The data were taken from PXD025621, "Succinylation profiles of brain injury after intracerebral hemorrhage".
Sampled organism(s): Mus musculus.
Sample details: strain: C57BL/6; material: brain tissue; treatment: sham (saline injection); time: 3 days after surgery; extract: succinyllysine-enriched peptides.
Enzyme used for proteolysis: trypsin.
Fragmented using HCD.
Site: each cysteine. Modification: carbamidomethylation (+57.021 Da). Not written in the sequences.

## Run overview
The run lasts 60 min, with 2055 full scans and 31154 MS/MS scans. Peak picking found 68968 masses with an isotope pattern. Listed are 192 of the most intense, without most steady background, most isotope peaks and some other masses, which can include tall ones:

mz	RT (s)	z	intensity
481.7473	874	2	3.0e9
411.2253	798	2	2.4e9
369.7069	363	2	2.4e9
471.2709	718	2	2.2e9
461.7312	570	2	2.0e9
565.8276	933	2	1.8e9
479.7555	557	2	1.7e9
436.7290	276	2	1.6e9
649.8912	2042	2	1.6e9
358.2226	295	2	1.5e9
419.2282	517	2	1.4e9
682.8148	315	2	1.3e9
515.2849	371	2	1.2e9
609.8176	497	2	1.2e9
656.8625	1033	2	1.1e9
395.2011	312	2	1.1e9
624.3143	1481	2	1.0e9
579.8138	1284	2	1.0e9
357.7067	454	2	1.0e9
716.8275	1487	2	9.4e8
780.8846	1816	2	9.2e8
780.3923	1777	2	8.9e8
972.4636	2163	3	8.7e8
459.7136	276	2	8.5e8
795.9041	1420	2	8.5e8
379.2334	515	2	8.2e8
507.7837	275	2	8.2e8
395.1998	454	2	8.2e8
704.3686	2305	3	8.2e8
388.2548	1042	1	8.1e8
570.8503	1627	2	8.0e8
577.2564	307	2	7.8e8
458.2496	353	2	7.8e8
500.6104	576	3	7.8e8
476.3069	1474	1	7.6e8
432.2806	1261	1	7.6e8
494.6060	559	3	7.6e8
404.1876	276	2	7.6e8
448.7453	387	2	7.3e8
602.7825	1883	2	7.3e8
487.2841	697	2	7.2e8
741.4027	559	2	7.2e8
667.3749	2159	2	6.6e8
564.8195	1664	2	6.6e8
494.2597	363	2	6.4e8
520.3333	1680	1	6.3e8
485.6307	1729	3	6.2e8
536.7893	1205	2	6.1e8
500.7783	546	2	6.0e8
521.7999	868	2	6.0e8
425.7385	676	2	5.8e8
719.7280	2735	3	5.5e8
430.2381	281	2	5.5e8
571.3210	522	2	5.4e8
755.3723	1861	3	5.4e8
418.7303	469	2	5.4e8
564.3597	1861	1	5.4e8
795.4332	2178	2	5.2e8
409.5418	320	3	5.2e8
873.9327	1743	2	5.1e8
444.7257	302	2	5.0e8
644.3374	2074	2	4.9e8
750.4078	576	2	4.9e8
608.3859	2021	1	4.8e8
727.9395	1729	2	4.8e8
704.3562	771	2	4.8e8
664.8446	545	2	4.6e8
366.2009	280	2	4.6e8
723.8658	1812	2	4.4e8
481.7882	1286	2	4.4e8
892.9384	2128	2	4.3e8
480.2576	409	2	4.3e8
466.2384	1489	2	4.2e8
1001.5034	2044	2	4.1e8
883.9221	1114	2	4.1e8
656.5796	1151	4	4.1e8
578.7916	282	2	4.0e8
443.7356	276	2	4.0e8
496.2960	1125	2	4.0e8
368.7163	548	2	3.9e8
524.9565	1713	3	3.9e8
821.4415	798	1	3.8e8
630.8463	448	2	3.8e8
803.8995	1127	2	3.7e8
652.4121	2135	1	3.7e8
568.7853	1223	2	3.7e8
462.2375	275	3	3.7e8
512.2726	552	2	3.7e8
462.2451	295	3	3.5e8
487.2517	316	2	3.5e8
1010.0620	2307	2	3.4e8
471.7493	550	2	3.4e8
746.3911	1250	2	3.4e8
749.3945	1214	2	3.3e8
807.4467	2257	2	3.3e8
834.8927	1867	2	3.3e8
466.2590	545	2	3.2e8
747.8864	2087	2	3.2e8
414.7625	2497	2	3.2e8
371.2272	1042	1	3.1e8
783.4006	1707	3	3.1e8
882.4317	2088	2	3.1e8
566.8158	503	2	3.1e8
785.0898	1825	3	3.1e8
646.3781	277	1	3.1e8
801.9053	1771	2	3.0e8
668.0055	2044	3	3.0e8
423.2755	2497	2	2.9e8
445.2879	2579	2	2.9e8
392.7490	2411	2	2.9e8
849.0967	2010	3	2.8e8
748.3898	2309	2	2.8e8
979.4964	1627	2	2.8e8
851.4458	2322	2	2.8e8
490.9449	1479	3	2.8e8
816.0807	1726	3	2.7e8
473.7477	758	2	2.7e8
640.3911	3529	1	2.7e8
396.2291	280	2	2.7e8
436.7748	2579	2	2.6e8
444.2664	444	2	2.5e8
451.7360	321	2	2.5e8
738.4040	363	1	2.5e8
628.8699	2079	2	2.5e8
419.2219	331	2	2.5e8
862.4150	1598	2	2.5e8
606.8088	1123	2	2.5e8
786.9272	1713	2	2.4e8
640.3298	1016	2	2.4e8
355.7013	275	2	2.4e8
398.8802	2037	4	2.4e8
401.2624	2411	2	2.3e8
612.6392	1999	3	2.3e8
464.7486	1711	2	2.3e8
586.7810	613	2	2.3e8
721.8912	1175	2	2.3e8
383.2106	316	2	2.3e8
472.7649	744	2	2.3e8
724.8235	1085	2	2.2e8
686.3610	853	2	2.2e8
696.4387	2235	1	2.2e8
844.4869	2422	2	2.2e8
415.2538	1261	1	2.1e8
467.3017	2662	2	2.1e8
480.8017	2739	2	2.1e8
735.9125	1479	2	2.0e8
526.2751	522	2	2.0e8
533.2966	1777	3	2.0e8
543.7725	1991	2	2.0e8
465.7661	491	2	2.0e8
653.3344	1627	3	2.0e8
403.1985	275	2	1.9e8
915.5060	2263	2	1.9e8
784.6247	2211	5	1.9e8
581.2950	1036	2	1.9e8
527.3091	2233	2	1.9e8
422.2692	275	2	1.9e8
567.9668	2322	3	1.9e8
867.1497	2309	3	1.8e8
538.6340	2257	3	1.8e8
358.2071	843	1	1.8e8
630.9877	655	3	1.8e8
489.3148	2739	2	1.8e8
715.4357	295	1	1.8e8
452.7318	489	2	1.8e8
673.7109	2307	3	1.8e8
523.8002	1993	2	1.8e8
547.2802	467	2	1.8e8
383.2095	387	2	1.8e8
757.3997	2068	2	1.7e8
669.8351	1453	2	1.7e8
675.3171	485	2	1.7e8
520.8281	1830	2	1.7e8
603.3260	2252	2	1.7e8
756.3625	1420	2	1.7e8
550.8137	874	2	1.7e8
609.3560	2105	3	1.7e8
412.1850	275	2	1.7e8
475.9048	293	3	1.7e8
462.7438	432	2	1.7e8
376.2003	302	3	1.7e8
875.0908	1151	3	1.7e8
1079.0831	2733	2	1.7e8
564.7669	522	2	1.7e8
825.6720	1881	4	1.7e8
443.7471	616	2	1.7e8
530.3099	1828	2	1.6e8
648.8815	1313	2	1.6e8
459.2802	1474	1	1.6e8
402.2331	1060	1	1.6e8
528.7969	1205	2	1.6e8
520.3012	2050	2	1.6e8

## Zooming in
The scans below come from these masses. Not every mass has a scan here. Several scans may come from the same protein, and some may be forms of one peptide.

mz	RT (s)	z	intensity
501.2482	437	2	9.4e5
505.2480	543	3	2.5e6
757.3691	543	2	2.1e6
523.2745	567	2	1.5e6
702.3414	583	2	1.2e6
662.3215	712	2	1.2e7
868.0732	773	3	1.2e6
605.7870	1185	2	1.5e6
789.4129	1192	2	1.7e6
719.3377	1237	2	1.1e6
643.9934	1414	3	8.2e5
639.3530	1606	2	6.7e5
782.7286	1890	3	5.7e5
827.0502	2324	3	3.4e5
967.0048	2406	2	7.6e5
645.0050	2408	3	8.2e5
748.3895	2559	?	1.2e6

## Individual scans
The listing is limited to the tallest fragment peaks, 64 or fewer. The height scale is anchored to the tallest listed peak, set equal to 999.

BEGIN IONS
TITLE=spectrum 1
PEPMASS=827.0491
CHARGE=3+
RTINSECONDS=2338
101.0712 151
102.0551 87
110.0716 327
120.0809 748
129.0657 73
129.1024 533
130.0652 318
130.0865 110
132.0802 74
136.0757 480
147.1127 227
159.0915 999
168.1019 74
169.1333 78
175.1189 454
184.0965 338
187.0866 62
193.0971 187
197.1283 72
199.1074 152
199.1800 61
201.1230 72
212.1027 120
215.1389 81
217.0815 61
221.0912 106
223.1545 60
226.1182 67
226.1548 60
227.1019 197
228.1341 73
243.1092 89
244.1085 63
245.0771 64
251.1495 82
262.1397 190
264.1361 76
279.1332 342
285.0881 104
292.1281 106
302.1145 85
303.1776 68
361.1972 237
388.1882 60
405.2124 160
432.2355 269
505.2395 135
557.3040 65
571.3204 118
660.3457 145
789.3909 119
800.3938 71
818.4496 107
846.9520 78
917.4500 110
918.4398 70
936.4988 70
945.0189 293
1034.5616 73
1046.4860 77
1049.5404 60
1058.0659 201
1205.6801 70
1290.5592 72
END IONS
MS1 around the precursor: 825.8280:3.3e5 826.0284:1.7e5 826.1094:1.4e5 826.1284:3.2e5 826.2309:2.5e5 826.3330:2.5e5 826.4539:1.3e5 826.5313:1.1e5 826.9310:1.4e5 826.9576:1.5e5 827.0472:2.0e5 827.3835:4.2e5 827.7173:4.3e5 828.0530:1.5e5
Rank 1: QYLLNQGWWDEEQEK[+100.0160]AWR - high
Explained peaks:
159.0915  imm(W)
136.0757  imm(Y)
175.1189  y1
432.2355  y3
361.1972  y2
405.2124  b3
101.0712  a1
660.3457  y4
789.3909  y5
917.4500  y6
292.1281  b2
102.0551  imm(E)
1046.4860  y7
264.1361  a2
1290.5592  y9
800.3938  b7-NH3
388.1882  b3-NH3

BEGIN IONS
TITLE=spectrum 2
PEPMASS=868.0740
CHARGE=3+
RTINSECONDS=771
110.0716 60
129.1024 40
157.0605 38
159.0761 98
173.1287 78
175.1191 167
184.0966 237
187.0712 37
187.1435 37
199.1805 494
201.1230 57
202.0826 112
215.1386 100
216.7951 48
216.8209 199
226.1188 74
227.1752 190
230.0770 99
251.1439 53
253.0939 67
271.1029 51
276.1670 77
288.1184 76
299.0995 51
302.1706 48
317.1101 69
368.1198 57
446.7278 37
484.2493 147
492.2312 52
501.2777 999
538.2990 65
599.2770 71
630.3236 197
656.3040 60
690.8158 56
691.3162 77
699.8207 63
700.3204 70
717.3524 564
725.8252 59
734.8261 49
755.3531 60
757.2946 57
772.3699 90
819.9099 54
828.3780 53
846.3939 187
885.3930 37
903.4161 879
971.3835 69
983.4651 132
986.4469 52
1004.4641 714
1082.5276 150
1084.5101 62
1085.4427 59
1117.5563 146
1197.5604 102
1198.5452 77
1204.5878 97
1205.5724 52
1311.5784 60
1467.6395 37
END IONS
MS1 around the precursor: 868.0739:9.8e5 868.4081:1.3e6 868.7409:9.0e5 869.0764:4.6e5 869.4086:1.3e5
Rank 1: IISSHGCK[+100.0160]VDNSSLTGESEPQTR - high
Explained peaks:
501.2777  y4
903.4161  y8
1004.4641  y9
717.3524  y6
199.1805  a2
630.3236  y5
227.1752  b2
846.3939  y7
175.1191  y1
1082.5276  b9
484.2493  y4-NH3
1117.5563  y10
983.4651  b8
202.0826  int NS
1197.5604  b10
215.1386  int LT
230.0770  int DN
159.0761  int TG
1204.5878  y11
173.1287  int IS-CO
691.3162  b12-NH3^2+
276.1670  y2
288.1184  int TGE
226.1188  int PQ
599.2770  b10^2+
700.3204  y6-NH3
317.1101  int DNS
538.2990  b5
699.8207  b12^2+
755.3531  b7
656.3040  b11^2+
110.0716  imm(H)
201.1230  int IS
690.8158  b12-H2O^2+
251.1439  y4^2+
828.3780  y7-H2O
986.4469  y9-H2O
492.2312  b8^2+
299.0995  int DNS-H2O
734.8261  b13-NH3^2+
302.1706  int SLT
187.0712  int GE
1467.6395  b13-H2O
187.1435  int LT-CO

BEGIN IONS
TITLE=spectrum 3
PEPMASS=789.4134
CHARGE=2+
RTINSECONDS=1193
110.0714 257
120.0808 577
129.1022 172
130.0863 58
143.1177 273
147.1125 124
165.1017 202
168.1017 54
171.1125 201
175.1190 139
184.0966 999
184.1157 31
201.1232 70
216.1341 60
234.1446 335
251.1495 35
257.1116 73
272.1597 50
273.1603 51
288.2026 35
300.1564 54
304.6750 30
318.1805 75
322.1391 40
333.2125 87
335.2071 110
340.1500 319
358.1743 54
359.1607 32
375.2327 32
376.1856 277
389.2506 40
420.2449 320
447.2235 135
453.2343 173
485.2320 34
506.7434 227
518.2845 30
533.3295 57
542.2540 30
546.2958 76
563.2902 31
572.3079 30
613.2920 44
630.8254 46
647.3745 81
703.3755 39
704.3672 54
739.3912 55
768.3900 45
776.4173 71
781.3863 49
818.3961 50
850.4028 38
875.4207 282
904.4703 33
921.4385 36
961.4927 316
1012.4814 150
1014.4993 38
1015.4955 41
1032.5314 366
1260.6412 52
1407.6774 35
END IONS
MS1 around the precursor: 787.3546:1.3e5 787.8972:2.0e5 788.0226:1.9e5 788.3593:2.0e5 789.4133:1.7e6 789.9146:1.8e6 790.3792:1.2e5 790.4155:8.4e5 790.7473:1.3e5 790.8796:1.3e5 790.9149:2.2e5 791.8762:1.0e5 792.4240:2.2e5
Rank 1: AVFK[+100.0160]AGQENISVSK - high
Explained peaks:
120.0808  imm(F)
1032.5314  y10
234.1446  y2
420.2449  y4
961.4927  y9
376.1856  int FK[+100.0160]
143.1177  a2
171.1125  b2
129.1022  y1-H2O
447.2235  int FK[+100.0160]A
147.1125  y1
333.2125  y3
647.3745  y6
546.2958  b4
318.1805  b3
776.4173  y7
201.1232  int IS
216.1341  y2-H2O
130.0863  y1-NH3
533.3295  y5
300.1564  int K[+100.0160]A
1260.6412  y11
272.1597  int K[+100.0160]A-CO
630.8254  y11^2+
1015.4955  y10-NH3
485.2320  int K[+100.0160]AGQ
904.4703  y8

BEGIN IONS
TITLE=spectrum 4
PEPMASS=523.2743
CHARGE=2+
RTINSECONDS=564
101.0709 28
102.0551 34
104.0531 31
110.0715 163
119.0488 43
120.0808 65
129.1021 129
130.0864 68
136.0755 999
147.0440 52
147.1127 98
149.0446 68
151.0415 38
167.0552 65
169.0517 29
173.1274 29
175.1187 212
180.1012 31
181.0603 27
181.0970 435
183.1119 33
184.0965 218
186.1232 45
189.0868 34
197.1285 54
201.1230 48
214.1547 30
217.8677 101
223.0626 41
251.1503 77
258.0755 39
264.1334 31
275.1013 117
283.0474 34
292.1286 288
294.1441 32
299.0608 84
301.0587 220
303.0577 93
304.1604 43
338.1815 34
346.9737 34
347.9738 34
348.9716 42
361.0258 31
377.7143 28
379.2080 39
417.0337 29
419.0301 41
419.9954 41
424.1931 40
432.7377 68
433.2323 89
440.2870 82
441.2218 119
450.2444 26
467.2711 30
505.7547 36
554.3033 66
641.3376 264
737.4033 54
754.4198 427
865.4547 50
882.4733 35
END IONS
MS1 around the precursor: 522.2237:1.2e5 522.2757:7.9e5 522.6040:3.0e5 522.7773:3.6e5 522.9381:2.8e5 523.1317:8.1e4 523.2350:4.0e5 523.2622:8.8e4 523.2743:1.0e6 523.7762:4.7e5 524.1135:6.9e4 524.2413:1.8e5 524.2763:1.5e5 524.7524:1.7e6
Rank 1: YQLSIHER - high
Explained peaks:
136.0755  imm(Y)
754.4198  y6
292.1286  b2
641.3376  y5
175.1187  y1
110.0715  imm(H)
441.2218  y3
275.1013  b2-NH3
433.2323  y7-NH3^2+
251.1503  int IH
432.7377  y7-H2O^2+
554.3033  y4
737.4033  y6-NH3
865.4547  y7-NH3
201.1230  int LS
304.1604  y2
424.1931  y3-NH3
882.4733  y7
102.0551  imm(E)
338.1815  int SIH
183.1119  int LS-H2O
264.1334  a2
173.1274  int LS-CO
377.7143  y6^2+
101.0709  imm(Q)

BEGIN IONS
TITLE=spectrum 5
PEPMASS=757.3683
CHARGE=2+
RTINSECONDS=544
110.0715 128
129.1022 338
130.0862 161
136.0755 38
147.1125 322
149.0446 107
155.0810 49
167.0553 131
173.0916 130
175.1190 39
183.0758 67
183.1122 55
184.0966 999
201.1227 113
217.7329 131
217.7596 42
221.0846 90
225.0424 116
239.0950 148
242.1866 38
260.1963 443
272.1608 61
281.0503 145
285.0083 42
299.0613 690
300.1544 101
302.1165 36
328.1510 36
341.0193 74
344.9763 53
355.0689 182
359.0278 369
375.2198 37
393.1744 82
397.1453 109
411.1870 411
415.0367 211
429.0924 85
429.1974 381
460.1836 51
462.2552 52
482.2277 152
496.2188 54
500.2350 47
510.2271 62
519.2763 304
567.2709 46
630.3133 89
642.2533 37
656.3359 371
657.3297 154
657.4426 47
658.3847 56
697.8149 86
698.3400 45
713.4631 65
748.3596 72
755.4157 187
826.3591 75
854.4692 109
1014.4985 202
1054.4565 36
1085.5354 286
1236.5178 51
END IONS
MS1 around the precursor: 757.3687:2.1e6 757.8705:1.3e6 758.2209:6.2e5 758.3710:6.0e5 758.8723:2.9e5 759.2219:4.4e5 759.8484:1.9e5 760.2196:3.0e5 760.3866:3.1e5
Rank 1: EAK[+100.0160]ACVVHGSDLK - high
Explained peaks:
260.1963  y2
411.1870  b3-H2O
429.1974  b3
656.3359  y6
129.1022  y1-H2O
147.1125  y1
519.2763  y5
1085.5354  y10
1014.4985  y9
130.0862  y1-NH3
657.3297  y11^2+
482.2277  b4-H2O
173.0916  a2
110.0715  imm(H)
854.4692  y8
397.1453  int HGSD
300.1544  int AK[+100.0160]
748.3596  p-H2O^2+
183.0758  b2-H2O
272.1608  int AK[+100.0160]-CO
462.2552  y4
1236.5178  b11-H2O
460.1836  int K[+100.0160]AC
500.2350  b4
242.1866  y2-H2O
375.2198  y3
642.2533  b5-H2O

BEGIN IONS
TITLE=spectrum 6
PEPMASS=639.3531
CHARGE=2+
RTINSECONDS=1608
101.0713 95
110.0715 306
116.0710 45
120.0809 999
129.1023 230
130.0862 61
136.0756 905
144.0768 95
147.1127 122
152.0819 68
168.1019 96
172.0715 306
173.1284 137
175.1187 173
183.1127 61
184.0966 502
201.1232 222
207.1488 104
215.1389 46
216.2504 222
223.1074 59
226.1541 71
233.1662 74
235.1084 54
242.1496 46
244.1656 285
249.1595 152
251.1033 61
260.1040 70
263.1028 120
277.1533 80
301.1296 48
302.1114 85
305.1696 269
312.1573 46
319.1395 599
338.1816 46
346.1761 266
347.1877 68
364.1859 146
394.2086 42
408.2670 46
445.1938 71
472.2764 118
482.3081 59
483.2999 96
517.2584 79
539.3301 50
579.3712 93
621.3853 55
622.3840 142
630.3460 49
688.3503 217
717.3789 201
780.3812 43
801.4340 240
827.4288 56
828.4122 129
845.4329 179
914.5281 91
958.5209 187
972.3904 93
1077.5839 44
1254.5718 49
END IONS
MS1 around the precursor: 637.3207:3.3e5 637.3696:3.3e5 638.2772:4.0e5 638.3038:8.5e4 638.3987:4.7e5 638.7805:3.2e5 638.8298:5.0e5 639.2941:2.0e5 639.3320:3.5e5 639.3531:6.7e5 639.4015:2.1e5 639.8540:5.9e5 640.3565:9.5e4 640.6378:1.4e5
Rank 1: LSYLLSEK[+100.0160]PK - high
Explained peaks:
136.0756  imm(Y)
244.1656  y2
346.1761  b3-H2O
801.4340  y6
129.1023  y1-H2O
201.1232  b2
688.3503  y5
364.1859  b3
173.1284  a2
147.1127  y1
472.2764  y3
445.1938  int SEK[+100.0160]
226.1541  y2-H2O
130.0862  y1-NH3
183.1127  b2-H2O
630.3460  p-H2O^2+
1077.5839  y8

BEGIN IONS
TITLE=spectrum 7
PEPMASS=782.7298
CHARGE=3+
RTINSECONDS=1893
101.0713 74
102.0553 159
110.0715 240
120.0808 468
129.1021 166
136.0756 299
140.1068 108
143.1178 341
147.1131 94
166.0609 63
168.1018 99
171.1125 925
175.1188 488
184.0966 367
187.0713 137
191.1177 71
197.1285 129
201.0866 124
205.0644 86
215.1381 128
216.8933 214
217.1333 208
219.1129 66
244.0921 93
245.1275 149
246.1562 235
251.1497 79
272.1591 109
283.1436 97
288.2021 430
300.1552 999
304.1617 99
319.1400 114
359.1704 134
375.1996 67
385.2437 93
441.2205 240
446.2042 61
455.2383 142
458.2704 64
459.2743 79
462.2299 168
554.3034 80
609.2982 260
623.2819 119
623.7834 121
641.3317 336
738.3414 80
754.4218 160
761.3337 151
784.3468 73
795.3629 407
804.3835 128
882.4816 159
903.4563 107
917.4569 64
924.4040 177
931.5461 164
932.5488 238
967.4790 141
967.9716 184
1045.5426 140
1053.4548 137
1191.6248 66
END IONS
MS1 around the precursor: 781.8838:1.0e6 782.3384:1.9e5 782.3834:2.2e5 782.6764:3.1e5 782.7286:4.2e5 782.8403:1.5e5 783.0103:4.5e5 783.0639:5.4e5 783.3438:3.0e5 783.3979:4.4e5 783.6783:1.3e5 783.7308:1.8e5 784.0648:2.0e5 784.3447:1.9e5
Against scan 4, the neutral mass is about 1300.63 Da heavier. Recurring here: scan 4's y1, y2, y3, y4, y5, y6 and y7.
Rank 1: VAEIPFNSTNK[+100.0160]YQLSIHER - high
Explained peaks:
300.1552  b3
171.1125  b2
175.1188  y1
120.0808  imm(F)
143.1178  a2
641.3317  y5
136.0756  imm(Y)
110.0715  imm(H)
441.2205  y3
217.1333  int PF-CO
754.4218  y6
882.4816  y7
102.0553  imm(E)
245.1275  int PF
967.4790  y15^2+
1045.5426  y8
359.1704  int PFN
201.0866  int AE
272.1591  a3
304.1617  y2
554.3034  y4
251.1497  int IH
101.0713  imm(Q)
446.2042  int PFNS
Another precursor seems to contribute: AFVHWYVGEGM[+15.9949]EEGEFSEAR, charge 3, m/z 782.68; its peaks: b2 219.1129, y2 246.1562, y3 375.1996, b4 455.2383, y4 462.2299, y5 609.2982, y6 738.3414, y7 795.3629, b6 804.3835, b7 903.4563, y8 924.4040, y9 1053.4548

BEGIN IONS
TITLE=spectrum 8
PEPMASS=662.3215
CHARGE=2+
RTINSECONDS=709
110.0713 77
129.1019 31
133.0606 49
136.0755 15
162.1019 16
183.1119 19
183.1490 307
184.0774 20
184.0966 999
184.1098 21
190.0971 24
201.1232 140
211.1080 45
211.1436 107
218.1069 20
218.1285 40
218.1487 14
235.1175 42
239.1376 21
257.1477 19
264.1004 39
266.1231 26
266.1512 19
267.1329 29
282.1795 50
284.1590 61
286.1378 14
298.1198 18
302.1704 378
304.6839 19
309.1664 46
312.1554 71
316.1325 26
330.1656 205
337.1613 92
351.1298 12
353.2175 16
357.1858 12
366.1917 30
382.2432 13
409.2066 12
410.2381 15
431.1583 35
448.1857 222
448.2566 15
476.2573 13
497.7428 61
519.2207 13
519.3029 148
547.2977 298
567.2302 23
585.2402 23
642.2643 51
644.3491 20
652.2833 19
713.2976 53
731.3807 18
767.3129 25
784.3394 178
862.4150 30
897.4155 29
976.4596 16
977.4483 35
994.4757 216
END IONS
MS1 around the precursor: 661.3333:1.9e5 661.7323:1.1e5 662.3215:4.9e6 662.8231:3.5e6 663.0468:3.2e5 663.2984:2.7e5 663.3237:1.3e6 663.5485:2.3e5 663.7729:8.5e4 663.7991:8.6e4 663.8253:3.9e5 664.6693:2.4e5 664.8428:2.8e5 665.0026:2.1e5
Rank 1: unknown

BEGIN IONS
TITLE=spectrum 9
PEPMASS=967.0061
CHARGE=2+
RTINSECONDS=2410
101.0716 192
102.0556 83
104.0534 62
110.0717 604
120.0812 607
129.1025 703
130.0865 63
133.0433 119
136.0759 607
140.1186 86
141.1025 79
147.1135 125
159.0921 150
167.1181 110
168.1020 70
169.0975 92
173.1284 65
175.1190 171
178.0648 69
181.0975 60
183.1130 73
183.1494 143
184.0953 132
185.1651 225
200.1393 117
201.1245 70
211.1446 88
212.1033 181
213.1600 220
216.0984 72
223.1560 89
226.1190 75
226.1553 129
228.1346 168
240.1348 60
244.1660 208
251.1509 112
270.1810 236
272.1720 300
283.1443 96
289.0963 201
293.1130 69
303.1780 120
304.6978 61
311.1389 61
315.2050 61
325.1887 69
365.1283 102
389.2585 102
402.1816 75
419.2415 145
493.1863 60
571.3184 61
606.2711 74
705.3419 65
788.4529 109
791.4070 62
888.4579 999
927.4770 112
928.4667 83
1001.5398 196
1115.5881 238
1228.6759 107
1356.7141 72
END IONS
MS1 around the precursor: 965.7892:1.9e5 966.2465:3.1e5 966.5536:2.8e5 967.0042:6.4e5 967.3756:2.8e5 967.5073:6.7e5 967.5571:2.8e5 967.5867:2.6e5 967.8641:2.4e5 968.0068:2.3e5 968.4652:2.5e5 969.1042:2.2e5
Rank 1: VLGFCQLNLPSGK[+100.0160]FPR - high
Explained peaks:
888.4579  y7
120.0812  imm(F)
272.1720  y2
1115.5881  y9
270.1810  b3
185.1651  a2
213.1600  b2
1001.5398  y8
101.0716  imm(Q)
175.1190  y1
419.2415  y3
133.0433  imm(C(cam))
1228.6759  y10
365.1283  int GFC
402.1816  int CQL
1356.7141  y11
325.1887  int NLP
705.3419  b6
791.4070  y6
493.1863  int GFCQ

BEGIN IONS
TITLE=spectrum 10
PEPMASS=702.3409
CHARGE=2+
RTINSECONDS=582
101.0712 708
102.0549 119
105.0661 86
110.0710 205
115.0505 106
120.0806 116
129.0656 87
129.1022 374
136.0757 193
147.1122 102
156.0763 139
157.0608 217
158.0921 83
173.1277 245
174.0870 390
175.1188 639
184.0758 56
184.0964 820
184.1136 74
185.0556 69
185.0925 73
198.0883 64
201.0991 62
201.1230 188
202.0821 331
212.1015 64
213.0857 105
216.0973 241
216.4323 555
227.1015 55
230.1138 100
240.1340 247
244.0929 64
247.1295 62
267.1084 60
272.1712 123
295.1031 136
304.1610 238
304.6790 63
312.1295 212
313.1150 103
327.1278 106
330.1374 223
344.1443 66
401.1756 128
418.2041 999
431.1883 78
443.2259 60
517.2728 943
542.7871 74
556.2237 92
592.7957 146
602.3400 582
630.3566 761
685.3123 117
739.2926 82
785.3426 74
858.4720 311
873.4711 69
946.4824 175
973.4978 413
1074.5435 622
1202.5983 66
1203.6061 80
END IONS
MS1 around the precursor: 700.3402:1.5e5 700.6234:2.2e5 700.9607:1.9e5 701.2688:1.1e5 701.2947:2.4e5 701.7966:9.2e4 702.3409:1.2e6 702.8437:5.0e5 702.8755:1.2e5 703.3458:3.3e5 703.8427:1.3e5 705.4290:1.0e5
Rank 1: NSQTDK[+100.0160]LVNER - high
Explained peaks:
418.2041  y3
517.2728  y4
630.3566  y5
101.0712  imm(Q)
175.1188  y1
1074.5435  y8
973.4978  y7
174.0870  a2
202.0821  b2
858.4720  y6
216.0973  int SQ
304.1610  y2
330.1374  b3
312.1295  b3-H2O
592.7957  y9-H2O^2+
401.1756  y3-NH3
102.0549  imm(E)
313.1150  b3-NH3
230.1138  int QT
158.0921  y1-NH3
1203.6061  y9 isotope
431.1883  b4
185.0556  b2-NH3
344.1443  int DK[+100.0160]
1202.5983  y9
198.0883  int SQ-H2O
212.1015  int QT-H2O
244.0929  int NE

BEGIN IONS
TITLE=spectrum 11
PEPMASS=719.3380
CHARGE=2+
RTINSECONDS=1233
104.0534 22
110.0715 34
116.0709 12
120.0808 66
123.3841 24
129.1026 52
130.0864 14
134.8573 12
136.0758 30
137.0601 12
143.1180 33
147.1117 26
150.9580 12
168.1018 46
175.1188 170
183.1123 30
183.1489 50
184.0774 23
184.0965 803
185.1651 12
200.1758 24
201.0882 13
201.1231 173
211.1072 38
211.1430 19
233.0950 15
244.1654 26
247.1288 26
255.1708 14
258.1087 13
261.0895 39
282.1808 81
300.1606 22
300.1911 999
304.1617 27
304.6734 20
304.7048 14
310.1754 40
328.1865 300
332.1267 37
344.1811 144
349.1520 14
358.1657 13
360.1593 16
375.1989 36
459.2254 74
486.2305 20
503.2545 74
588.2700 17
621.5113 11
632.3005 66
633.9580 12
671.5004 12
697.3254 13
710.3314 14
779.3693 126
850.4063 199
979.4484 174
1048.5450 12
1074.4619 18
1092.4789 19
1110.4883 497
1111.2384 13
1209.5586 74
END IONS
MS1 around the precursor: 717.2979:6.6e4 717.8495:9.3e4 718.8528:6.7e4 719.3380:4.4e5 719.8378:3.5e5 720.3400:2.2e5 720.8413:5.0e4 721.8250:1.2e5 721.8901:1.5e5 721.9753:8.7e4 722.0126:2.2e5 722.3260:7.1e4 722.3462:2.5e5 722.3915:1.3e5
Rank 1: K[+100.0160]VMEAFEQAER - high
Explained peaks:
300.1911  a2
1110.4883  y9
328.1865  b2
850.4063  y7
979.4484  y8
201.1231  a1
175.1188  y1
779.3693  y6
1209.5586  y10
503.2545  y4
459.2254  b3
632.3005  y5
120.0808  imm(F)
310.1754  b2-H2O
261.0895  int ME
332.1267  int MEA
375.1989  y3
304.1617  y2
104.0534  imm(M)
486.2305  y4-NH3
1092.4789  y9-H2O
588.2700  b4
360.1593  int VME
233.0950  int ME-CO
710.3314  p-H2O^2+
201.0882  int EA
258.1087  int EQ

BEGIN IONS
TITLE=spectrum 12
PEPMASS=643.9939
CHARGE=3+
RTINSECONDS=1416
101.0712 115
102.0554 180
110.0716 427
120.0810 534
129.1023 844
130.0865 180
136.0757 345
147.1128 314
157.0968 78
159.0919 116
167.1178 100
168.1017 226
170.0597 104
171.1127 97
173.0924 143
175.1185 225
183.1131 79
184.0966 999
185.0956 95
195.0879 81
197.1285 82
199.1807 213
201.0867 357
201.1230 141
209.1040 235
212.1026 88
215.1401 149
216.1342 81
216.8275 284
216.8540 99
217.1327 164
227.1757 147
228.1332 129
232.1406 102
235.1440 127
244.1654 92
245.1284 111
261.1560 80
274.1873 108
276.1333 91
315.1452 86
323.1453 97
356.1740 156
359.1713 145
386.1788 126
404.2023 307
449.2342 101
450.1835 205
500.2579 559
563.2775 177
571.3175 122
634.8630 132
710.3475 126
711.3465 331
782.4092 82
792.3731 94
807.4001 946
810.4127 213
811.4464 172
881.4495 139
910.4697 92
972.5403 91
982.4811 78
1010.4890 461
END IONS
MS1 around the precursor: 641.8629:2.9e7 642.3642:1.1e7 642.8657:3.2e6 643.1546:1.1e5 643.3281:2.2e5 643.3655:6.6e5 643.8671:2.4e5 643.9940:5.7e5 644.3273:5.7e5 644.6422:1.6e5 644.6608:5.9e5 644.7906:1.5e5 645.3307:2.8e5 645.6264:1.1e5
Rank 1: DRNPK[+100.0160]VAEIPFNSTNK - high
Explained peaks:
807.4001  y7
129.1023  y1-H2O
120.0810  imm(F)
1010.4890  b8
711.3465  b5
147.1128  y1
404.2023  y7^2+
810.4127  b6
130.0865  y1-NH3
102.0554  imm(E)
563.2775  y5
356.1740  b5^2+
359.1713  int PFN
173.0924  y3-NH3^2+
881.4495  b7
386.1788  b3
710.3475  y6
449.2342  y4
261.1560  y2

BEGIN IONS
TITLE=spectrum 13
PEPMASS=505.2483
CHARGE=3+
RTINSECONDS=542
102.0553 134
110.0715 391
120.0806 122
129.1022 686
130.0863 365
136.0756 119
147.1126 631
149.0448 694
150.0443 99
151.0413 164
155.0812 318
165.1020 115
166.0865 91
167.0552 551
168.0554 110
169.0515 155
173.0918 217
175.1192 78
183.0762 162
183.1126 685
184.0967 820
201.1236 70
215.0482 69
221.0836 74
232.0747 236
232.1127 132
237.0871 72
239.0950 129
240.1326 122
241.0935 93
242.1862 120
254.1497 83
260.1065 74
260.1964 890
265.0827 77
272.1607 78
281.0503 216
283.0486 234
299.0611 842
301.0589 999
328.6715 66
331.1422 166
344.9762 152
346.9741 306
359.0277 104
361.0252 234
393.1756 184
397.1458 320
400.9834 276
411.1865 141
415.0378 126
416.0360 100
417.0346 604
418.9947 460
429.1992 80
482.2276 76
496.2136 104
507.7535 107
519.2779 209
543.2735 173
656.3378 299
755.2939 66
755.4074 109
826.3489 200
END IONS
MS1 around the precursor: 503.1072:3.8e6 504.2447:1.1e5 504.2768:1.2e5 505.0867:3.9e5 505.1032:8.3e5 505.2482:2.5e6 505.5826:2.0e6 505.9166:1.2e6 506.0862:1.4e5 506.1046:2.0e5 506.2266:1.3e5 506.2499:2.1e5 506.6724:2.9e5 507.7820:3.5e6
The same neutral mass as scan 5, in a different charge state and at about the same time. Recurring here: scan 5's b3, y1, y2, y5 and y6.
Rank 1: EAK[+100.0160]ACVVHGSDLK - high
Explained peaks:
260.1964  y2
129.1022  y1-H2O
147.1126  y1
110.0715  imm(H)
130.0863  y1-NH3
397.1458  int HGSD
656.3378  y6
173.0918  a2
519.2779  y5
543.2735  y10^2+
331.1422  int ACV
183.0762  b2-H2O
411.1865  b3-H2O
102.0553  a1
242.1862  y2-H2O
755.4074  y7
507.7535  y9^2+
429.1992  b3
482.2276  b4-H2O
328.6715  y6^2+

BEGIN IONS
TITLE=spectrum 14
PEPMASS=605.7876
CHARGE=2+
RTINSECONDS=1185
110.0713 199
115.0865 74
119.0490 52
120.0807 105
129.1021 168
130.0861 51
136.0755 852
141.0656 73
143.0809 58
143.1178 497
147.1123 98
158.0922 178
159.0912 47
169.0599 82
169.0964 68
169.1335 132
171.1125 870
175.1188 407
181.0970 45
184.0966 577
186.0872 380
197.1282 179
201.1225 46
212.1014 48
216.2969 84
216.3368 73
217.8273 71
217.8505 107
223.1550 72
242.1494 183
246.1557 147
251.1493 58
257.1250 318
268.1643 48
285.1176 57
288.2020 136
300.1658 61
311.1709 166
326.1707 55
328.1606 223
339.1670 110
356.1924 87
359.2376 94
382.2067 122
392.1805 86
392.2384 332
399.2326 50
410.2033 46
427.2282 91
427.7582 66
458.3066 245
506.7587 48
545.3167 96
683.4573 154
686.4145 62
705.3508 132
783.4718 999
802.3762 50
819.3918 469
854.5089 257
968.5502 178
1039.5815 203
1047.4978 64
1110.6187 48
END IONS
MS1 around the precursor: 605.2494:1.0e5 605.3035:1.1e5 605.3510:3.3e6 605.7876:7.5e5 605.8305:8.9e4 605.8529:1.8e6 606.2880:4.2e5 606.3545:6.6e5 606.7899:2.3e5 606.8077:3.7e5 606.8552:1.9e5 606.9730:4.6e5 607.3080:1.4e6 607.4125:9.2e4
Rank 1: YK[+100.0160]NCWLAR - high
Explained peaks:
136.0755  imm(Y)
819.3918  y6
175.1188  y1
158.0922  y1-NH3
246.1557  y2
705.3508  y5
545.3167  y4
359.2376  y3
392.1805  b2
1047.4978  y7
802.3762  y6-NH3
159.0912  imm(W)
410.2033  y6^2+

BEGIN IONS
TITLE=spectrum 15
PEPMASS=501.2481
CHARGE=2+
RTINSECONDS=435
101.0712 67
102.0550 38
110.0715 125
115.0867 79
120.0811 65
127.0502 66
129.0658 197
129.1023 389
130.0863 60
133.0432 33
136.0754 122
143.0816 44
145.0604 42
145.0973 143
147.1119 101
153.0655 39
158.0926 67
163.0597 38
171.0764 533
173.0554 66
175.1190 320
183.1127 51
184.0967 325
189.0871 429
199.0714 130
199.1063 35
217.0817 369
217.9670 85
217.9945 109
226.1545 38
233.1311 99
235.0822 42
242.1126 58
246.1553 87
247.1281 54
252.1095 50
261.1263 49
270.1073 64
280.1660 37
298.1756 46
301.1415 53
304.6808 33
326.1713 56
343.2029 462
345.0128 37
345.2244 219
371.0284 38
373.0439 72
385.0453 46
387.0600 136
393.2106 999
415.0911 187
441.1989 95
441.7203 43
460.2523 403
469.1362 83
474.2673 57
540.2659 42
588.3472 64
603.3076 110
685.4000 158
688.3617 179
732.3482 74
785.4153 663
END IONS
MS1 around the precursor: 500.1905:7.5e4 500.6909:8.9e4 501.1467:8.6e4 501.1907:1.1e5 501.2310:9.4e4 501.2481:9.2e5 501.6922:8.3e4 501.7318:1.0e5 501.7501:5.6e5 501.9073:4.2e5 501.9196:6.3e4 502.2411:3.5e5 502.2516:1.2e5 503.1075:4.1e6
Rank 1: TDPK[+100.0160]DVAR - high
Explained peaks:
393.2106  y6^2+
785.4153  y6
189.0871  a2
460.2523  y4
217.0817  b2
175.1190  y1
345.2244  y3
688.3617  y5
199.0714  b2-H2O
441.1989  int DPK[+100.0160]
246.1553  y2
158.0926  y1-NH3
326.1713  int PK[+100.0160]
298.1756  int PK[+100.0160]-CO
441.7203  y7-H2O^2+
540.2659  int PK[+100.0160]DV

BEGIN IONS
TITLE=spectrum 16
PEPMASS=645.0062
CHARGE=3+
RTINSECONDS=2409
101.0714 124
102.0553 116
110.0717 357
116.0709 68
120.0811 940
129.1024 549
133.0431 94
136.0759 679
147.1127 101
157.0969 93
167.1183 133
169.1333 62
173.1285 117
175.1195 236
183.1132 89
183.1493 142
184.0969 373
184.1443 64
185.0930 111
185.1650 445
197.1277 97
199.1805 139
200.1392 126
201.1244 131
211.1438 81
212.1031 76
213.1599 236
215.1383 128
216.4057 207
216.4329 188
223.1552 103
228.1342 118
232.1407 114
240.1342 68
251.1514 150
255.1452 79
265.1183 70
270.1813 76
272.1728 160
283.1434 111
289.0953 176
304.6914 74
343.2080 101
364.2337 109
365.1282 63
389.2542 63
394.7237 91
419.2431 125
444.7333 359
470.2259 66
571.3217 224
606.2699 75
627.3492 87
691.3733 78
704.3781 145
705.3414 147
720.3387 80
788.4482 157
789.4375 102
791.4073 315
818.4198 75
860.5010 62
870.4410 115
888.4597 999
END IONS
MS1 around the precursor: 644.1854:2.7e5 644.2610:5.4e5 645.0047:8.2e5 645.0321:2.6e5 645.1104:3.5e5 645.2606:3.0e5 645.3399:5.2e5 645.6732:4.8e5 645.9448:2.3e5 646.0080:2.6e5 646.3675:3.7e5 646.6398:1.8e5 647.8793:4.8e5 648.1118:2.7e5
Same neutral mass as scan 9, in a different charge state and at about the same time. Recurring here: scan 9's b2, b3, b6, y1, y2, y3, y6 and y7.
Rank 1: VLGFCQLNLPSGK[+100.0160]FPR - high
Explained peaks:
888.4597  y7
120.0811  imm(F)
185.1650  a2
444.7333  y7^2+
791.4073  y6
213.1599  b2
175.1195  y1
272.1728  y2
705.3414  b6
704.3781  y5
419.2431  y3
101.0714  imm(Q)
870.4410  y7-H2O
133.0431  imm(C(cam))
255.1452  y2-NH3
270.1813  b3
818.4198  b7
470.2259  int PSGK[+100.0160]
365.1282  int GFC

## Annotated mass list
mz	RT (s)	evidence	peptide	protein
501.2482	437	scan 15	TDPK[+100.0160]DVAR	Pck2
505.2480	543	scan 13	EAK[+100.0160]ACVVHGSDLK	Atp1a2
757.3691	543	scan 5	EAK[+100.0160]ACVVHGSDLK	Atp1a2
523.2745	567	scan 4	YQLSIHER	Atp1a2
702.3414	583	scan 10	NSQTDK[+100.0160]LVNER	Atp1a2
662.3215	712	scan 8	unknown	-
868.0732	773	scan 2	IISSHGCK[+100.0160]VDNSSLTGESEPQTR	Atp1a2
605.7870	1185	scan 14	YK[+100.0160]NCWLAR	Pck2
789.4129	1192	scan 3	AVFK[+100.0160]AGQENISVSK	Atp1a2
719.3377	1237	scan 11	K[+100.0160]VMEAFEQAER	Bckdha
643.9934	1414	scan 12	DRNPK[+100.0160]VAEIPFNSTNK	Atp1a2
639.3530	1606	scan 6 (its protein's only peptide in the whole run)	LSYLLSEK[+100.0160]PK	Tbrg4 (rests on one peptide)
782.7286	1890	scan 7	VAEIPFNSTNK[+100.0160]YQLSIHER	Atp1a2
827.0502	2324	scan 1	QYLLNQGWWDEEQEK[+100.0160]AWR	Bckdha
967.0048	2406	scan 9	VLGFCQLNLPSGK[+100.0160]FPR	Atp1a2
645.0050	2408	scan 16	VLGFCQLNLPSGK[+100.0160]FPR	Atp1a2
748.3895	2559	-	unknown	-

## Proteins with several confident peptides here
- Scans 1 and 11: 2 peptides of 2-oxoisovalerate dehydrogenase subunit alpha, mitochondrial (Bckdha, P50136). These scans cover residues 363-380 and 386-396 of its 442 residues.
- Scans 2, 3, 4, 5, 7, 9, 10, 12, 13 and 16: 8 peptides of Sodium/potassium-transporting ATPase subunit alpha-2 (Atp1a2, Q6PIE5). These scans cover residues 203-225, 429-442, 470-493, 549-564, 656-668 and 835-845 of its 1020 residues.
- Scans 14 and 15: 2 peptides of Phosphoenolpyruvate carboxykinase [GTP], mitochondrial (Pck2, Q8BH04). These scans cover residues 89-104 of its 640 residues.